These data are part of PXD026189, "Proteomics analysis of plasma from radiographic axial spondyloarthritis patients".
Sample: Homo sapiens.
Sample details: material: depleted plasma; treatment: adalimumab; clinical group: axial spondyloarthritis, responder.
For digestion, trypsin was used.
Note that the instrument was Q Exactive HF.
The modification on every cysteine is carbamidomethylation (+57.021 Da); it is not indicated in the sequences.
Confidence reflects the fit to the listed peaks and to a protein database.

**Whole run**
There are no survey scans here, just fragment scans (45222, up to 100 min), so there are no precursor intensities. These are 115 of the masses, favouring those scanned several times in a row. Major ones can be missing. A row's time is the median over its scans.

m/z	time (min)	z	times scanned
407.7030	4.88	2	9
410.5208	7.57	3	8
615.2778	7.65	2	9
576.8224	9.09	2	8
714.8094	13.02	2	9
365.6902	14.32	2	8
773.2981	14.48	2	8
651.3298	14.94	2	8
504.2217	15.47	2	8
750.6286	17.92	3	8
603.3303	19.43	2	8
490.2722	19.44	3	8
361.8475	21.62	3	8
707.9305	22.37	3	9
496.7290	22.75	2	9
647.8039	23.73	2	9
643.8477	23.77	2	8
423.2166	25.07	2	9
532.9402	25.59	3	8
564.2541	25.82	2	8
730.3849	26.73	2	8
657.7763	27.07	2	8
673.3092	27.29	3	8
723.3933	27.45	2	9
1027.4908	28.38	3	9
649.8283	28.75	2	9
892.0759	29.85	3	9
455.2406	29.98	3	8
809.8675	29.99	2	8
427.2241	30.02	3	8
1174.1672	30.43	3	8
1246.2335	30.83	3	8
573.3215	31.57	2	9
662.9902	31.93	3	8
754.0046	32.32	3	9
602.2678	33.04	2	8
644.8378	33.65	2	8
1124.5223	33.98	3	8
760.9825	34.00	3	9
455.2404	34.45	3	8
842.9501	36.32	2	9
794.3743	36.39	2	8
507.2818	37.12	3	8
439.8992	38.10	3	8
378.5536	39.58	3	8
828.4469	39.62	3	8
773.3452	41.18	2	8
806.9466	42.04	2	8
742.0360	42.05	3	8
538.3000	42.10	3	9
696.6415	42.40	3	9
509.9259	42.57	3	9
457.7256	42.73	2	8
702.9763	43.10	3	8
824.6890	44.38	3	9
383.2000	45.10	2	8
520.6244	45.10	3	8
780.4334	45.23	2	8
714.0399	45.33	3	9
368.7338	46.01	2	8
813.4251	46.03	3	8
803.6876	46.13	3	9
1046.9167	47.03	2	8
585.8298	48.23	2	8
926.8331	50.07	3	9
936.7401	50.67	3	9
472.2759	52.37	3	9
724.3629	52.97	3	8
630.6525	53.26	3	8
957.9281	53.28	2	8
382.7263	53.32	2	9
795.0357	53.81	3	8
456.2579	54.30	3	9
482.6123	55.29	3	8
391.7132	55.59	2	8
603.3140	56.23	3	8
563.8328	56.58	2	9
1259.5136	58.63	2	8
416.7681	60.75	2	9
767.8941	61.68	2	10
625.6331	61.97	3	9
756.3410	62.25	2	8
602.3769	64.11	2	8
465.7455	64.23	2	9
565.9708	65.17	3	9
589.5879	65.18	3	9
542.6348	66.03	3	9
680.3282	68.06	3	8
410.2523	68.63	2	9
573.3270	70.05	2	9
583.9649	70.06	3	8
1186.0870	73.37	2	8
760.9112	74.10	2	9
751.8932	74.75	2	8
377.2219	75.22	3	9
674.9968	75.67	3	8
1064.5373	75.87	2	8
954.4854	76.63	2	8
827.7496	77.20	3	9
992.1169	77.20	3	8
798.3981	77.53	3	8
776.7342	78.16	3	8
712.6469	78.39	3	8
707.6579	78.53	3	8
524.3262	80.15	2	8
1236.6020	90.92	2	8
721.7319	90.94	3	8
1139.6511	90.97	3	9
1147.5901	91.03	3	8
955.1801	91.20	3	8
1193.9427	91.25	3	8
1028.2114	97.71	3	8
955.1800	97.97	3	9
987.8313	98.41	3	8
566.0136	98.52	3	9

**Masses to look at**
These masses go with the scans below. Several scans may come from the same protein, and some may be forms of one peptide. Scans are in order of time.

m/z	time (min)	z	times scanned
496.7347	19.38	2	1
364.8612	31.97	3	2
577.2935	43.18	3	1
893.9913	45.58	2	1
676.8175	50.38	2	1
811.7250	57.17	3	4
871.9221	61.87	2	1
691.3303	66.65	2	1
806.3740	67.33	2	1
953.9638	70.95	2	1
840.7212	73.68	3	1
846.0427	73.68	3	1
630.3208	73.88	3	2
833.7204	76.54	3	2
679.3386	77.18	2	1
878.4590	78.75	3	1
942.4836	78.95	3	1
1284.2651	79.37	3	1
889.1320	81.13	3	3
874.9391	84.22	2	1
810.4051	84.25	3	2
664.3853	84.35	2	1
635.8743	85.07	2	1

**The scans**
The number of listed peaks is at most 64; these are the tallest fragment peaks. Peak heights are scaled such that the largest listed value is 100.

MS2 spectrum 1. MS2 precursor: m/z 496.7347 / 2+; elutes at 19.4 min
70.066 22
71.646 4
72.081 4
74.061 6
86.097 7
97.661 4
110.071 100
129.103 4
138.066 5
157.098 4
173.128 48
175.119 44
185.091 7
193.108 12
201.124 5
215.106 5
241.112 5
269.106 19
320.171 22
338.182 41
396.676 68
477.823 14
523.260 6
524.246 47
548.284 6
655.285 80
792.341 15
Top candidate: SLHMYAN(+0.98)R (95%)
From: Apolipoprotein B-100 (APOB, P04114)
Assigned peaks: immonium L/I 86.097, immonium H 110.071, a(2) 173.128, y(1) 175.119, b(2) 201.124, int. HM-CO 241.112, int. HM 269.106, b(3)-H2O 320.171, b(3) 338.182, y(6)^2+ 396.676, y(4) 524.246, y(5) 655.285, y(6) 792.341

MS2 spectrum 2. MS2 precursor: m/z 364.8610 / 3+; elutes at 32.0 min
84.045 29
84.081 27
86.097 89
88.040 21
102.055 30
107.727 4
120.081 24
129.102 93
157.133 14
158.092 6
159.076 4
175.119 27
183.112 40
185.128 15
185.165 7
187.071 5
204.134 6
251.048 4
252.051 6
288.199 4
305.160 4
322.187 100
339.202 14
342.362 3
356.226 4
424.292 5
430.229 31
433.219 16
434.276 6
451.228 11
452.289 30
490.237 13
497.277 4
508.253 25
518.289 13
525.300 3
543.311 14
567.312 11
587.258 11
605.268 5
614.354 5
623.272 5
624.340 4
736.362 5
Top candidate: EVKIDGQ(+0.98)FR (99%)
From: Apolipoprotein B-100 (APOB, P04114)
Assigned peaks: immonium E-H2O 84.045, immonium K-NH3 84.081, immonium L/I 86.097, immonium D 88.040, a(1) 102.055, immonium F 120.081, y(1)-NH3 158.092, int. GQ(+0.98)-CO 159.076, y(1) 175.119, int. GQ(+0.98) 187.071, y(2)-NH3 305.160, y(2) 322.187, b(3)-H2O 339.202, y(3)-H2O 433.219, y(3) 451.228, b(4)-H2O 452.289, y(4)-H2O 490.237, y(4) 508.253, b(5)-H2O 567.312, y(5)-H2O 605.268, y(5) 623.272, b(6)-H2O 624.340, y(6) 736.362

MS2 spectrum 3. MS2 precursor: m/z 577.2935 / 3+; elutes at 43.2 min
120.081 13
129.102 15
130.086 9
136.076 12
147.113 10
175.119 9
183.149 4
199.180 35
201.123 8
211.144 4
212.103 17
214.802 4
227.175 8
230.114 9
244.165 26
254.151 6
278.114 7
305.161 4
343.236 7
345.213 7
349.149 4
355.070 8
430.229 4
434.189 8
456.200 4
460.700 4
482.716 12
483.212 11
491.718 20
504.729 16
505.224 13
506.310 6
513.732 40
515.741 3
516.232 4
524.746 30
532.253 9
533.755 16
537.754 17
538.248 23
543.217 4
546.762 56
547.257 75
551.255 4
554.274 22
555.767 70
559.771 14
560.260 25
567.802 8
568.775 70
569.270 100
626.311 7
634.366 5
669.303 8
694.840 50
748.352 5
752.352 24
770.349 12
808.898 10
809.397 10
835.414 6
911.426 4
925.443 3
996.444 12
Top candidate: LLDHRVPQ(+0.98)TDMTFR (98%)
From: Apolipoprotein B-100 (APOB, P04114)
Assigned peaks: immonium F 120.081, y(1) 175.119, a(2) 199.180, b(2) 227.175, y(2)-NH3 305.161, y(4) 554.274, y(10)^2+ 626.311, y(5) 669.303, y(11)^2+ 694.840, y(12)^2+ 752.352, y(6) 770.349, y(13)^2+ 808.898, y(13)^2+ 13C 809.397, y(8) 996.444

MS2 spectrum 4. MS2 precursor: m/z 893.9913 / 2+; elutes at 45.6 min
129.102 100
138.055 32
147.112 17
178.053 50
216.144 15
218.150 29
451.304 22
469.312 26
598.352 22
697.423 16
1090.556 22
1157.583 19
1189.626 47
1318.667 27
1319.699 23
Top candidate: AGVKLEVANM(+15.99)QAELVAK (90%)
From: Apolipoprotein B-100 (APOB, P04114)
Assigned peaks: y(1)-H2O 129.102, y(1) 147.112, y(2) 218.150, b(5)-H2O 451.304, b(5) 469.312, b(6) 598.352, b(7) 697.423, y(10) 1090.556, b(11) 1157.583, y(11) 1189.626, y(12) 1318.667

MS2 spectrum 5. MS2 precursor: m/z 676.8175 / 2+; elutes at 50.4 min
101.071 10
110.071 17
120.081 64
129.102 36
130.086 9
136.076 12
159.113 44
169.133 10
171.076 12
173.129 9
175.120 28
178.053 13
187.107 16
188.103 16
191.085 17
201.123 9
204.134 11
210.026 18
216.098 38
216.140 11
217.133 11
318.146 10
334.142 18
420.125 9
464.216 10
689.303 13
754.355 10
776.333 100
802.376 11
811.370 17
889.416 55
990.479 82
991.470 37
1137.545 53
Top candidate: NTFTLSCD(-18.01)GSLR (55%); NTFTLSCDGS(-18.01)LR (30%); another sequence or form (15%)
The fragments leave the site open.
From: Apolipoprotein B-100 (APOB, P04114)
Assigned peaks under the best match: immonium F 120.081, int. LS-CO 173.129, y(1) 175.120, a(2) 188.103, int. LS 201.123, b(2) 216.098, b(4) 464.216, y(6) 689.303, y(7) 776.333, y(8) 889.416, y(9) 990.479, y(10) 1137.545

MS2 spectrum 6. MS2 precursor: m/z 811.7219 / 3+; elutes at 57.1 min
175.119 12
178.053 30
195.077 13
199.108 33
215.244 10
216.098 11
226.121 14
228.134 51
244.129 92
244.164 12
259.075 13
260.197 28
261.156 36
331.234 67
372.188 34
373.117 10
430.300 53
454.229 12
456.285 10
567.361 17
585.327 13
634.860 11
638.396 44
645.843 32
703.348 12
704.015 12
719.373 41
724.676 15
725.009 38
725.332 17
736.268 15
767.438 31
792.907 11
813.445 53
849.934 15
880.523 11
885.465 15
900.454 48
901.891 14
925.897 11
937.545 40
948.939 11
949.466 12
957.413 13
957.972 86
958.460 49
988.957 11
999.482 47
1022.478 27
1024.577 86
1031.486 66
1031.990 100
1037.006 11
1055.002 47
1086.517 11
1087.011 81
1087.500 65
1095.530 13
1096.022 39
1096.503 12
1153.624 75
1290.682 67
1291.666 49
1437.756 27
Top candidate: SGVQM(+15.99)N(+0.98)TNFFHESGLEAHVALK (98%)
From: Apolipoprotein B-100 (APOB, P04114)
Assigned peaks: int. TN 216.098, b(3)-H2O 226.121, int. VQ 228.134, b(3) 244.129, y(2) 260.197, y(3) 331.234, b(4) 372.188, y(4) 430.300, y(5) 567.361, y(6) 638.396, y(12)^2+ 645.843, y(13)^2+ 719.373, y(7) 767.438, y(14)^2+ 792.907, y(15)^2+ 849.934, y(8) 880.523, y(16)^2+ 900.454, y(9) 937.545, y(17)-NH3^2+ 949.466, y(17)^2+ 957.972, y(18)-H2O^2+ 1022.478, y(10) 1024.577, y(18)^2+ 1031.486, y(18)^2+ 13C 1031.990, y(19)-H2O^2+ 1086.517, y(19)-NH3^2+ 1087.011, y(19)^2+ 1095.530, y(11) 1153.624, y(12) 1290.682, y(13) 1437.756

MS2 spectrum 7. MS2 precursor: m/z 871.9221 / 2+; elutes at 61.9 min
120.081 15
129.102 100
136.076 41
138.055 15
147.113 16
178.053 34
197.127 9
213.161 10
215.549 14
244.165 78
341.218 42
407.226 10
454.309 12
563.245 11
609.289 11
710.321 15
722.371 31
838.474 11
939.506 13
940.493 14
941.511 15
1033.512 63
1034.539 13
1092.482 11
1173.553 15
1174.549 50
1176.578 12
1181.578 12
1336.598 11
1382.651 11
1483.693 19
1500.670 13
Top candidate: KMTSN(+0.98)FPVDLSDYPK (95%)
From: Apolipoprotein B-100 (APOB, P04114)
Assigned peaks: immonium F 120.081, y(1)-H2O 129.102, immonium Y 136.076, y(1) 147.113, int. PV 197.127, y(2) 244.165, y(3) 407.226, b(5) 563.245, y(5) 609.289, b(6) 710.321, y(6) 722.371, y(9) 1033.512, b(12) 1336.598, y(12) 1382.651, y(13) 1483.693

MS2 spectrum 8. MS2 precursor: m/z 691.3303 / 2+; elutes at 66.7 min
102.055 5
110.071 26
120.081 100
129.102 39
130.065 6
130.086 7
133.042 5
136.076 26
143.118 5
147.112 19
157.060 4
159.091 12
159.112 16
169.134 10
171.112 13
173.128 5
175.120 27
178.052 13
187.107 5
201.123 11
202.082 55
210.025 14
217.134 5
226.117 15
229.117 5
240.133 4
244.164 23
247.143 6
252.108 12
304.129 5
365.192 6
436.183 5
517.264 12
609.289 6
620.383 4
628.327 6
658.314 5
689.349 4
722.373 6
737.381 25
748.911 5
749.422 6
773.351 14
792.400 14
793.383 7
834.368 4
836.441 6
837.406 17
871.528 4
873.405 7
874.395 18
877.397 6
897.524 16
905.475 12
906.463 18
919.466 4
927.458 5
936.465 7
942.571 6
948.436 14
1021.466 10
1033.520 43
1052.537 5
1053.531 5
Relative to scan 7, the neutral mass is about 361.18 Da lighter. Recurring here: that scan's y(1), y(2), y(5), y(6) and y(9).
Top candidate: SNFPVDLSDYPK (90%)
From: Apolipoprotein B-100 (APOB, P04114)
Assigned peaks: immonium F 120.081, y(1)-H2O 129.102, y(1)-NH3 130.086, immonium Y 136.076, y(1) 147.112, b(2) 202.082, y(2) 244.164, y(9)^2+ 517.264, y(5) 609.289, y(6) 722.373, y(7) 837.406, y(8) 936.465, y(9) 1033.520

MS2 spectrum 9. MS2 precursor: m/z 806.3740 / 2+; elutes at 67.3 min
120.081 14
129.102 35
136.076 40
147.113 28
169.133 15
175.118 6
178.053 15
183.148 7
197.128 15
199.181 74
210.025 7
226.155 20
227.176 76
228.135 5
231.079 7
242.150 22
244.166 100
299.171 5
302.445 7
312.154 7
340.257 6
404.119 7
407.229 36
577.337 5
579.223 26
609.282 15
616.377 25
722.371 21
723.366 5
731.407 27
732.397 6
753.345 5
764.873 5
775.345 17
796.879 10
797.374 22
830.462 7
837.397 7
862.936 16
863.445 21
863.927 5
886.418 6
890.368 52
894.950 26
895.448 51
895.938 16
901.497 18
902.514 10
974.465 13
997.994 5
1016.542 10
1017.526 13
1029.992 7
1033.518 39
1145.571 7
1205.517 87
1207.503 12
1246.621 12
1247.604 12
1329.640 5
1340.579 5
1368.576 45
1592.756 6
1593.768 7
Compared with scan 8, this peptide measures about 230.09 Da heavier. Shared peaks include that scan's y(1), y(2), y(5), y(6), y(7) and y(9).
Top candidate: M(+15.99)T(-18.01)SNFPVDLSDYPK (65%); M(+15.99)TS(-18.01)NFPVDLSDYPK (25%)
The fragments leave the site open.
From: Apolipoprotein B-100 (APOB, P04114)
Assigned peaks under the best match: immonium F 120.081, y(1)-H2O 129.102, immonium Y 136.076, y(1) 147.113, int. PV-CO 169.133, int. PV 197.128, y(2)-H2O 226.155, b(2) 231.079, y(2) 244.166, int. PVD 312.154, y(3) 407.229, b(5) 579.223, y(5) 609.282, y(6) 722.371, b(7) 775.345, y(7) 837.397, b(8) 890.368, y(9) 1033.518, b(11) 1205.517, a(12) 1340.579, b(12) 1368.576

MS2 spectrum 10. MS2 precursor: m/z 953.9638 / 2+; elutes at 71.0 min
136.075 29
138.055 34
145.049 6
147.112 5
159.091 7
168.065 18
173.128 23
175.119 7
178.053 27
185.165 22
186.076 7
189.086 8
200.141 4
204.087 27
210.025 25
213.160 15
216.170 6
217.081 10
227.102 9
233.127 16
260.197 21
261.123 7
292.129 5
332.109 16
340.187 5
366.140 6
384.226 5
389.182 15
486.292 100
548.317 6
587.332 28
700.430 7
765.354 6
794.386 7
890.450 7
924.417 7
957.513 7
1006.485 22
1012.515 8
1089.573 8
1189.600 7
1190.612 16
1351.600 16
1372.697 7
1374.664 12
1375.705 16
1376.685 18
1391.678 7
Top candidate: VIGNM(+15.99)GQ(+0.98)TMEQLTPELK picked at isotope +1 (60%); VIGNM(+15.99)GQTMEQ(+0.98)LTPELK picked at isotope +1 (10%); VIGNM(+15.99)GQ(+0.98)TMEQ(+0.98)LTPELK (10%); VIGN(+0.98)M(+15.99)GQ(+0.98)TMEQLTPELK (5%); another sequence or form (15%)
From: Apolipoprotein B-100 (APOB, P04114)
Assigned peaks under the best match: y(1) 147.112, a(2) 185.165, b(2) 213.160, y(2) 260.197, int. PEL 340.187, b(4) 384.226, y(4) 486.292, y(5) 587.332, y(6) 700.430, y(8) 957.513, y(10) 1189.600, y(10) 13C 1190.612

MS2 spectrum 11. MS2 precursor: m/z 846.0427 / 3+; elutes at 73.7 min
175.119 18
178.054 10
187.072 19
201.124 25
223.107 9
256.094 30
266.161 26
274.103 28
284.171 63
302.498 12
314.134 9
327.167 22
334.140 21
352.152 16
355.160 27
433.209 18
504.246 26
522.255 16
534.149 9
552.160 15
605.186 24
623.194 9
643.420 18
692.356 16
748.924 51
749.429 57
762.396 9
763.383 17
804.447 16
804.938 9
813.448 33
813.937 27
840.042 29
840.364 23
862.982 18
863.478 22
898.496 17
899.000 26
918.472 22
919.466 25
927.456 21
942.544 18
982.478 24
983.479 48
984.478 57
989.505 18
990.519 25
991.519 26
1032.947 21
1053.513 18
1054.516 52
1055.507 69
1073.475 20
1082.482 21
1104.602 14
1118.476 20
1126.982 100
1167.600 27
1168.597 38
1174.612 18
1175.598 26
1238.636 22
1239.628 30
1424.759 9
Top candidate: ADSVVDLLSYNVQGSGETTYDHK plus a calcium ion in place of two protons (+37.947 Da), site not determined (40%); another sequence or form (60%)
From: Apolipoprotein B-100 (APOB, P04114), if the peptide is right
Assigned peaks: b(2) 187.072, b(3)-H2O 256.094, y(2)-H2O 266.161, b(3) 274.103, y(2) 284.171, b(4)-H2O 355.160, precursor-H2O^3+ 840.042, precursor-NH3^3+ 840.364, y(18)^2+ 1032.947, y(19)-H2O^2+ 1073.475, y(19)^2+ 1082.482

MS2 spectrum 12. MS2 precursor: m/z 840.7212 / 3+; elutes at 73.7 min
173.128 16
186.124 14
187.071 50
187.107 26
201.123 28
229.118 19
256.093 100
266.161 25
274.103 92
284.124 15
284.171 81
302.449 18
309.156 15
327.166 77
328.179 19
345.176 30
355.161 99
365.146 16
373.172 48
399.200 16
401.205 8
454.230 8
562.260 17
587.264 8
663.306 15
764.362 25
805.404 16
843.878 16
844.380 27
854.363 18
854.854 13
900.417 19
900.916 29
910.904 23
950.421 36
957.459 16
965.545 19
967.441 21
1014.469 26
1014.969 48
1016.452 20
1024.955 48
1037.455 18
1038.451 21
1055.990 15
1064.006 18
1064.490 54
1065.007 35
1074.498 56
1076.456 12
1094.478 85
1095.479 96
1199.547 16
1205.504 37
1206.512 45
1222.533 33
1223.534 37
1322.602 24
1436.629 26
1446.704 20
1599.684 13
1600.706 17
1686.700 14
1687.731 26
Top candidate: not identified

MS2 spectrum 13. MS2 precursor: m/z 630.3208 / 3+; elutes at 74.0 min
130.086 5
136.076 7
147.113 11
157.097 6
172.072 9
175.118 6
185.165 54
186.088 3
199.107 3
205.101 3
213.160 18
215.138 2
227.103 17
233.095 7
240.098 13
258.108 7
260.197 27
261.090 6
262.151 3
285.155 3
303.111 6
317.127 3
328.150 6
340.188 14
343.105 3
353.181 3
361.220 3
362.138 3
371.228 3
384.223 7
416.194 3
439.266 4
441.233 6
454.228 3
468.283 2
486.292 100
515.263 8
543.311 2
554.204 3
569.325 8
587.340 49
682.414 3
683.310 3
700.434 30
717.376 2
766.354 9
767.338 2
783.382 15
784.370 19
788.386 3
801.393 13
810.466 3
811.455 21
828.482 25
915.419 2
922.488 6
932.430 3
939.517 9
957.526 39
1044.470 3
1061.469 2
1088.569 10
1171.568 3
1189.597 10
Top candidate: VIGNMGQTMEQLTPELK (99%)
From: Apolipoprotein B-100 (APOB, P04114)
Assigned peaks: y(1)-NH3 130.086, y(1) 147.113, int. GN 172.072, a(2) 185.165, int. GQ 186.088, int. TP 199.107, int. TM-CO 205.101, b(2) 213.160, int. LT 215.138, int. PE 227.103, int. TM 233.095, int. EQ-H2O 240.098, int. EQ 258.108, y(2) 260.197, int. ME 261.090, int. IGN 285.155, int. GNM 303.111, int. MGQ 317.127, int. TPE 328.150, int. PEL 340.188, int. TME 362.138, y(3)-H2O 371.228, b(4) 384.223, int. IGNM 416.194, int. LTPE 441.233, y(4)-H2O 468.283, y(4) 486.292, b(5) 515.263, y(5)-H2O 569.325, y(5) 587.340, y(6)-H2O 682.414, b(7)-NH3 683.310, b(8)-H2O 783.382, b(8)-NH3 784.370, b(8) 801.393, y(7)-H2O 810.466, y(7)-NH3 811.455, y(7) 828.482, b(9) 932.430, y(8)-H2O 939.517, y(8) 957.526, b(10) 1061.469, y(9) 1088.569

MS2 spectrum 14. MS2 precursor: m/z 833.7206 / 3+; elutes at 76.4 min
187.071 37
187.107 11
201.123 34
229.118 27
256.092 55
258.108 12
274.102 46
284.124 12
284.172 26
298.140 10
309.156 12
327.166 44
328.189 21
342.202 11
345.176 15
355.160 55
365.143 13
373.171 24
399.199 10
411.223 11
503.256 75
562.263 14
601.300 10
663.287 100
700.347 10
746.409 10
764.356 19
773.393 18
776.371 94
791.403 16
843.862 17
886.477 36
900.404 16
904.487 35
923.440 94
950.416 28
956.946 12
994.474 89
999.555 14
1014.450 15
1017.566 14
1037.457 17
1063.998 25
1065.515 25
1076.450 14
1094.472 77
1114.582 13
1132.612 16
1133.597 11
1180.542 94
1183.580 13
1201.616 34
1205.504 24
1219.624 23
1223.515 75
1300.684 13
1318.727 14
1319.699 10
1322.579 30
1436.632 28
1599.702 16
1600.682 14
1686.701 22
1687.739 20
Top candidate: ADSVVDLLSYNVQ(+0.98)GSGETTYDHK (99%)
From: Apolipoprotein B-100 (APOB, P04114)
Assigned peaks: b(2) 187.071, b(3)-H2O 256.092, b(3) 274.102, y(2) 284.172, int. DLL 342.202, a(4) 345.176, b(4)-H2O 355.160, int. SYN 365.143, b(4) 373.171, y(3) 399.199, y(4) 562.263, b(7) 700.347, y(6) 764.356, y(15)^2+ 843.862, y(16)^2+ 900.404, y(8) 950.416, y(17)^2+ 956.946, y(18)^2+ 1014.450, y(9) 1037.457, y(19)^2+ 1063.998, y(10)-H2O 1076.450, y(10) 1094.472, y(11)-H2O 1205.504, y(11) 1223.515, y(12) 1322.579, y(13) 1436.632, y(14) 1599.702, y(15) 1686.701

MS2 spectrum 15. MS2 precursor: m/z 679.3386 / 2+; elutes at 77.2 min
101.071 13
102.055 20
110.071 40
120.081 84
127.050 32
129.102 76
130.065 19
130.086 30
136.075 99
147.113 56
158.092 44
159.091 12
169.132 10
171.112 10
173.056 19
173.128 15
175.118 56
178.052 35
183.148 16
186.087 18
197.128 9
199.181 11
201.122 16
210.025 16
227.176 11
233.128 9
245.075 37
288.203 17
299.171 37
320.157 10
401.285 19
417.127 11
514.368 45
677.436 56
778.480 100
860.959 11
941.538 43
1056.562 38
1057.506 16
Top candidate: GDEDYTYLILR (99%)
From: Apolipoprotein B-100 (APOB, P04114)
Assigned peaks: immonium E 102.055, immonium Y 136.075, y(1)-NH3 158.092, b(2) 173.056, y(1) 175.118, int. LI-CO 199.181, int. LI 227.176, int. DE 245.075, y(2) 288.203, y(3) 401.285, b(4) 417.127, y(4) 514.368, y(5) 677.436, y(6) 778.480, y(7) 941.538, y(8) 1056.562

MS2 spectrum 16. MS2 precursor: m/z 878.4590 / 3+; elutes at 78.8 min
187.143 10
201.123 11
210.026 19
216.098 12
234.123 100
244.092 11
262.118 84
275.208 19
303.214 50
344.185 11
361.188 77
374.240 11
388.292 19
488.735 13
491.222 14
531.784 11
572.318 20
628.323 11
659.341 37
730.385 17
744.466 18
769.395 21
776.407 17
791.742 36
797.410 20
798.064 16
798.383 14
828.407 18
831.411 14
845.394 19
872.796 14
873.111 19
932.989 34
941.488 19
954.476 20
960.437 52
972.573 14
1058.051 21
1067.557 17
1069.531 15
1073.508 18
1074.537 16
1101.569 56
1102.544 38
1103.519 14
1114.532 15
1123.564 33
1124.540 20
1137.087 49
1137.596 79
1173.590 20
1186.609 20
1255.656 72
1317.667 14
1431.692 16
Top candidate: not identified

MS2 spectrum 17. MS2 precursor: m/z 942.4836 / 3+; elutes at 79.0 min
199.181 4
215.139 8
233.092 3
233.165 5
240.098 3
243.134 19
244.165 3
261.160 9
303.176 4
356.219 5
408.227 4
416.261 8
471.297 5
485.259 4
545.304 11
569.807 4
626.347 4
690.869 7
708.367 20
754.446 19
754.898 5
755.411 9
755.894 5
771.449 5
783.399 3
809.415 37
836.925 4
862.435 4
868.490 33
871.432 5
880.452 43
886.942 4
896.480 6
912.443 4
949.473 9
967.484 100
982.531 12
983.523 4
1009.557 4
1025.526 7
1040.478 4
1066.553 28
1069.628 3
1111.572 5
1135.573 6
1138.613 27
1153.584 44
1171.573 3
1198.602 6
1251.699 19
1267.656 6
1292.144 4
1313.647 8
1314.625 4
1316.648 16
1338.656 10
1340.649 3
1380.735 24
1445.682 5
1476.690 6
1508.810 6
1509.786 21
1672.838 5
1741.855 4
Top candidate: LELELRPTGEIEQ(+0.98)YSVSATYELQR (90%); LELELRPTGEIEQYSVSATYELQR picked at isotope +1 (10%)
Deamidation and a 13C precursor both add about 1 Da.
From: Apolipoprotein B-100 (APOB, P04114)
Assigned peaks under the best match: a(2) 215.139, b(2) 243.134, y(2) 303.176, b(3) 356.219, y(3) 416.261, b(4) 485.259, y(4) 545.304, b(10)^2+ 569.807, b(11)^2+ 626.347, b(12)^2+ 690.869, y(5) 708.367, b(6) 754.446, y(6) 809.415, b(14)^2+ 836.925, y(7)-H2O 862.435, b(15)-H2O^2+ 871.432, y(7) 880.452, y(8)-H2O 949.473, y(8) 967.484, b(9) 1009.557, y(9) 1066.553, y(10)-H2O 1135.573, b(10) 1138.613, y(10) 1153.584, b(11) 1251.699, y(22)^2+ 1292.144, y(11) 1316.648, b(12) 1380.735, y(12) 1445.682, b(13) 1509.786, b(14) 1672.838, b(15)-H2O 1741.855

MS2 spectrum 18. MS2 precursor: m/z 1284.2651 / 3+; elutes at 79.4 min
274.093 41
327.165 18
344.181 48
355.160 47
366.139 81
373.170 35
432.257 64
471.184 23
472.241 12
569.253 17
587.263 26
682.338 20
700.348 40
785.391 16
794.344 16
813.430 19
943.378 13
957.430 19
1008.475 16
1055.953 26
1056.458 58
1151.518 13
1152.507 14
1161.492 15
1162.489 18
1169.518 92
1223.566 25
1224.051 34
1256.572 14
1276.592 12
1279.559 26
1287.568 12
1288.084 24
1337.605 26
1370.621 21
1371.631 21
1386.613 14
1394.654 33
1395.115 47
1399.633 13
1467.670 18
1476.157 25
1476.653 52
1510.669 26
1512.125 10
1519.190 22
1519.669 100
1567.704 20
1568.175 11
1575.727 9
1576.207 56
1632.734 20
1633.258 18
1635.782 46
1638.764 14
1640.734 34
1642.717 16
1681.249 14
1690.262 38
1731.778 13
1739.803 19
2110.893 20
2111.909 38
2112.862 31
Compared with scan 14, this peptide measures about 1351.63 Da heavier. Shared peaks include that scan's b(4) and b(7). Moved by the same mass, divided by the ion's charge: scan 14's y(2) to 1635.782 (y(14) here), y(15)^2+ to 1519.669 (y(27)^2+ here), y(16)^2+ to 1576.207 (y(28)^2+ here), y(17)^2+ to 1632.734 (y(29)^2+ here), y(18)^2+ to 1690.262 (y(30)^2+ here).
Top candidate: ADSVVDLLSYNVQ(+0.98)GSGETTYDHKNTFTLSCDGSLR (85%); ADSVVDLLSYN(+0.98)VQGSGETTYDHKNTFTLSCDGSLR (5%)
The fragments leave the site open.
From: Apolipoprotein B-100 (APOB, P04114)
Assigned peaks under the best match: b(4)-H2O 355.160, b(4) 373.170, y(4) 432.257, b(5) 472.241, b(6)-H2O 569.253, b(6) 587.263, b(7)-H2O 682.338, b(7) 700.348, y(7) 794.344, b(8) 813.430, y(16)^2+ 957.430, y(9) 1008.475, y(20)^2+ 1151.518, y(11) 1256.572, y(23)-NH3^2+ 1279.559, y(23)^2+ 1288.084, y(24)^2+ 1337.605, y(12) 1370.621, y(12) 13C 1371.631, y(26)^2+ 1476.157, y(26)^2+ 13C 1476.653, y(27)-H2O^2+ 1510.669, y(27)^2+ 1519.669, y(28)-NH3^2+ 1567.704, y(28)^2+ 1576.207, y(29)^2+ 1632.734, y(14) 1635.782, y(30)-H2O^2+ 1681.249, y(30)^2+ 1690.262, y(31)^2+ 1739.803

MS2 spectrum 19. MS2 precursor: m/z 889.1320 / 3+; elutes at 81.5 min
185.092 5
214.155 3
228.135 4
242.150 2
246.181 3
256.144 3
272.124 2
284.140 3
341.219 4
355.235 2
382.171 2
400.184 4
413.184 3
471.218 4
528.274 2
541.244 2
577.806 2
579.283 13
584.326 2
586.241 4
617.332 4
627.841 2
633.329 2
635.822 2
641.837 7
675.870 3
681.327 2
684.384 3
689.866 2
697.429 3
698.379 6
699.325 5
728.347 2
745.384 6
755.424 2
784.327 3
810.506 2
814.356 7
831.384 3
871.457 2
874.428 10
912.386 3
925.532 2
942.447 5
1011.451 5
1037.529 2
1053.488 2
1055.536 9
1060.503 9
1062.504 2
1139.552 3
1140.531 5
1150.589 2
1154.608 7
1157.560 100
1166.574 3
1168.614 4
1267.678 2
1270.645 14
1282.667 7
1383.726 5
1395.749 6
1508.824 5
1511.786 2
Top candidate: SPSQADIN(+0.98)KIVQILPWEQNEQVK (98%)
From: Apolipoprotein B-100 (APOB, P04114)
Assigned peaks: b(2) 185.092, int. QI-CO 214.155, int. VQ 228.135, int. QI 242.150, y(2) 246.181, int. PW-CO 256.144, b(3) 272.124, int. PW 284.140, int. IVQ 341.219, int. QIL 355.235, b(4)-H2O 382.171, b(4) 400.184, int. PWE 413.184, b(5) 471.218, b(10)^2+ 528.274, int. PWEQ 541.244, b(11)^2+ 577.806, y(9)^2+ 579.283, b(6) 586.241, y(5) 617.332, b(12)-NH3^2+ 633.329, y(10)^2+ 635.822, b(12)^2+ 641.837, b(7)-H2O 681.327, b(13)-NH3^2+ 689.866, b(13)^2+ 698.379, b(7) 699.325, y(6)-NH3 728.347, y(6) 745.384, int. PWEQNE 784.327, b(8) 814.356, y(7) 874.428, b(9) 942.447, b(10)-H2O 1037.529, b(10) 1055.536, y(8) 1060.503, y(9)-H2O 1139.552, y(9)-NH3 1140.531, b(11) 1154.608, y(9) 1157.560, y(10) 1270.645, b(12) 1282.667, y(11) 1383.726, b(13) 1395.749, b(14) 1508.824, y(12) 1511.786

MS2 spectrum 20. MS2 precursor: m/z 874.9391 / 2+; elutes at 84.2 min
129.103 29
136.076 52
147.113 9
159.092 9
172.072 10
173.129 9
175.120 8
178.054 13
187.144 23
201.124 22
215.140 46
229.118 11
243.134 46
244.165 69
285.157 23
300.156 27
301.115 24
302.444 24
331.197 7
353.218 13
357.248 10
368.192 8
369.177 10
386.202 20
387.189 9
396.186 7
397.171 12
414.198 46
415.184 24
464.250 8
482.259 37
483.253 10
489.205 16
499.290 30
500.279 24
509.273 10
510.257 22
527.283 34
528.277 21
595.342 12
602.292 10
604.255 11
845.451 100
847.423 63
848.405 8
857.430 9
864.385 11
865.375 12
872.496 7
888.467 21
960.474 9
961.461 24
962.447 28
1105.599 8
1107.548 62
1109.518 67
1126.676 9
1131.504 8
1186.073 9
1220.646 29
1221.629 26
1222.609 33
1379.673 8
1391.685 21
Top candidate: IEGNLIFDPN(+0.98)N(+0.98)YLPK (95%)
From: Apolipoprotein B-100 (APOB, P04114)
Assigned peaks: y(1)-H2O 129.103, immonium Y 136.076, y(1) 147.113, int. GN 172.072, a(2) 215.140, b(2) 243.134, y(2) 244.165, int. GNL 285.157, b(3) 300.156, int. EGN 301.115, y(3) 357.248, a(4) 386.202, b(4)-H2O 396.186, b(4)-NH3 397.171, b(4) 414.198, a(5) 499.290, b(5)-H2O 509.273, b(5)-NH3 510.257, b(5) 527.283, y(7) 847.423, y(8) 962.447, y(9) 1109.518, y(10) 1222.609

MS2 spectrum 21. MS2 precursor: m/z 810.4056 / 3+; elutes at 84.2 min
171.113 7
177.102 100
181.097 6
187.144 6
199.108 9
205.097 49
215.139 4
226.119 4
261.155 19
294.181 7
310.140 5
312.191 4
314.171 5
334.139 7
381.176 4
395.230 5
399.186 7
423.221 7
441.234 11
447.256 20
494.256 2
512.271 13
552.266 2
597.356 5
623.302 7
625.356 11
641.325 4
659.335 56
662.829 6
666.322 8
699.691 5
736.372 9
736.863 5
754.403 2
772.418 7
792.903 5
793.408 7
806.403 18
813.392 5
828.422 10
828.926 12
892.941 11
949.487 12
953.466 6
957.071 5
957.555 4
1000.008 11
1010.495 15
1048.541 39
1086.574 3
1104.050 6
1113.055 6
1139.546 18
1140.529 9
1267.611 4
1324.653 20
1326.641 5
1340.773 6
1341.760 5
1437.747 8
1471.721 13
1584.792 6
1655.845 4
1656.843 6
Top candidate: GFEPTLEALFGKQ(+0.98)GFFPDSVNK (99%)
From: Apolipoprotein B-100 (APOB, P04114)
Assigned peaks: int. PT-CO 171.113, a(2) 177.102, int. PT-H2O 181.097, int. TL-CO 187.144, int. PT 199.108, b(2) 205.097, int. TL 215.139, y(2) 261.155, int. PTL-H2O 294.181, int. PTL 312.191, int. LEA 314.171, b(3) 334.139, int. PDSV 399.186, int. EPTL 441.234, y(4) 447.256, int. PTLEA 512.271, int. PTLEAL 625.356, y(6)-H2O 641.325, y(6) 659.335, y(12)^2+ 662.829, y(13)^2+ 736.372, y(14)^2+ 792.903, y(14)^2+ 13C 793.408, y(7) 806.403, y(15)^2+ 828.422, y(15)^2+ 13C 828.926, y(16)^2+ 892.941, y(17)^2+ 949.487, y(8) 953.466, y(18)^2+ 1000.008, y(9) 1010.495, y(19)^2+ 1048.541, y(20)-H2O^2+ 1104.050, y(20)^2+ 1113.055, y(10) 1139.546, y(11) 1267.611, y(12) 1324.653, y(13) 1471.721, y(14) 1584.792, y(15) 1655.845, y(15) 13C 1656.843

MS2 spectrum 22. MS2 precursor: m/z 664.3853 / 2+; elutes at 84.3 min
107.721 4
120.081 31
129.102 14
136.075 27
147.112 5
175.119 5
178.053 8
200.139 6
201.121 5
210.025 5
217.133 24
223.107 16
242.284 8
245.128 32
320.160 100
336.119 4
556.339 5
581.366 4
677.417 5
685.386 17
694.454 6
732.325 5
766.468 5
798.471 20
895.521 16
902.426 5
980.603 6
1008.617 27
Top candidate: NSLKIEIPLPFG (99%)
From: Apolipoprotein B-100 (APOB, P04114)
Assigned peaks: immonium F 120.081, int. SL 201.121, int. PF-CO 217.133, y(2) 223.107, int. PF 245.128, y(3) 320.160, b(5) 556.339, b(6) 685.386, b(7) 798.471, b(8) 895.521

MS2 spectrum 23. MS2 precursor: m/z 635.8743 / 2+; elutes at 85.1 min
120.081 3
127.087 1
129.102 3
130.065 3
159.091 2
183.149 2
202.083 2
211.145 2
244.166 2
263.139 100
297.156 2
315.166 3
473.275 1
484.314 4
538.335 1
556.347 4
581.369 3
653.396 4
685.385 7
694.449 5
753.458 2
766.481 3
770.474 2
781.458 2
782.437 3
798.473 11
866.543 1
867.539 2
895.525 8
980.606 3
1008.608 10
Relative to scan 22, this peptide measures about 57.02 Da lighter. Shared peaks include scan 22's b(5), b(6), b(7) and b(8). Shifted by that mass: scan 22's y(3) to 263.139 (y(2) here).
Top candidate: NSLKIEIPLPF (99%)
From: Apolipoprotein B-100 (APOB, P04114)
Assigned peaks: immonium F 120.081, int. IP-CO 183.149, b(2) 202.083, int. IP 211.145, y(2) 263.139, b(3)-H2O 297.156, b(3) 315.166, y(4) 473.275, int. LKIE 484.314, b(5)-H2O 538.335, b(5) 556.347, b(6) 685.385, a(7) 770.474, b(7) 798.473, b(8) 895.525, b(9) 1008.608

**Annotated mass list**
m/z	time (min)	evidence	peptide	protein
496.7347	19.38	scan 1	SLHMYAN(+0.98)R	APOB
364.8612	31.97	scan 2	EVKIDGQ(+0.98)FR	APOB
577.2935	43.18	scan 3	LLDHRVPQ(+0.98)TDMTFR	APOB
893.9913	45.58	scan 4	AGVKLEVANM(+15.99)QAELVAK	APOB
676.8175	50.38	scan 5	NTFTLSCD(-18.01)GSLR (site uncertain)	APOB
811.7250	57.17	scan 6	SGVQM(+15.99)N(+0.98)TNFFHESGLEAHVALK	APOB
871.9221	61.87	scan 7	KMTSN(+0.98)FPVDLSDYPK	APOB
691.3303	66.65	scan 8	SNFPVDLSDYPK	APOB
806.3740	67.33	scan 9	M(+15.99)T(-18.01)SNFPVDLSDYPK (site uncertain)	APOB
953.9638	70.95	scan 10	VIGNM(+15.99)GQ(+0.98)TMEQLTPELK picked at isotope +1 (modification uncertain)	APOB
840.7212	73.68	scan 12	unlabelled	-
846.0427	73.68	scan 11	ADSVVDLLSYNVQGSGETTYDHK plus a calcium ion in place of two protons (+37.947 Da), site not determined (only a guess)	APOB, if the peptide is right
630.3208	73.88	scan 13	VIGNMGQTMEQLTPELK	APOB
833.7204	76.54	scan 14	ADSVVDLLSYNVQ(+0.98)GSGETTYDHK	APOB
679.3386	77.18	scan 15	GDEDYTYLILR	APOB
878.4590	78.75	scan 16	unlabelled	-
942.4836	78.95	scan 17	LELELRPTGEIEQ(+0.98)YSVSATYELQR	APOB
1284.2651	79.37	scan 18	ADSVVDLLSYNVQ(+0.98)GSGETTYDHKNTFTLSCDGSLR (site uncertain)	APOB
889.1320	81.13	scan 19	SPSQADIN(+0.98)KIVQILPWEQNEQVK	APOB
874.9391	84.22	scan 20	IEGNLIFDPN(+0.98)N(+0.98)YLPK	APOB
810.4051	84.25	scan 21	GFEPTLEALFGKQ(+0.98)GFFPDSVNK	APOB
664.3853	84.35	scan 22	NSLKIEIPLPFG	APOB
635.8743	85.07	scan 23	NSLKIEIPLPF	APOB

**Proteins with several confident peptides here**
- Scans 1, 2, 3, 4, 5, 6, 7, 8, 9, 10, 13, 14, 15, 17, 18, 19, 20, 21, 22 and 23: 19 peptides of Apolipoprotein B-100 (APOB, P04114). These scans cover residues 480-507, 568-590, 655-669, 696-717, 860-876, 897-918, 1001-1024, 1188-1224, 1292-1303, 1393-1427 and 1483-1491 of its 4563 residues. Scan 11 may belong here too.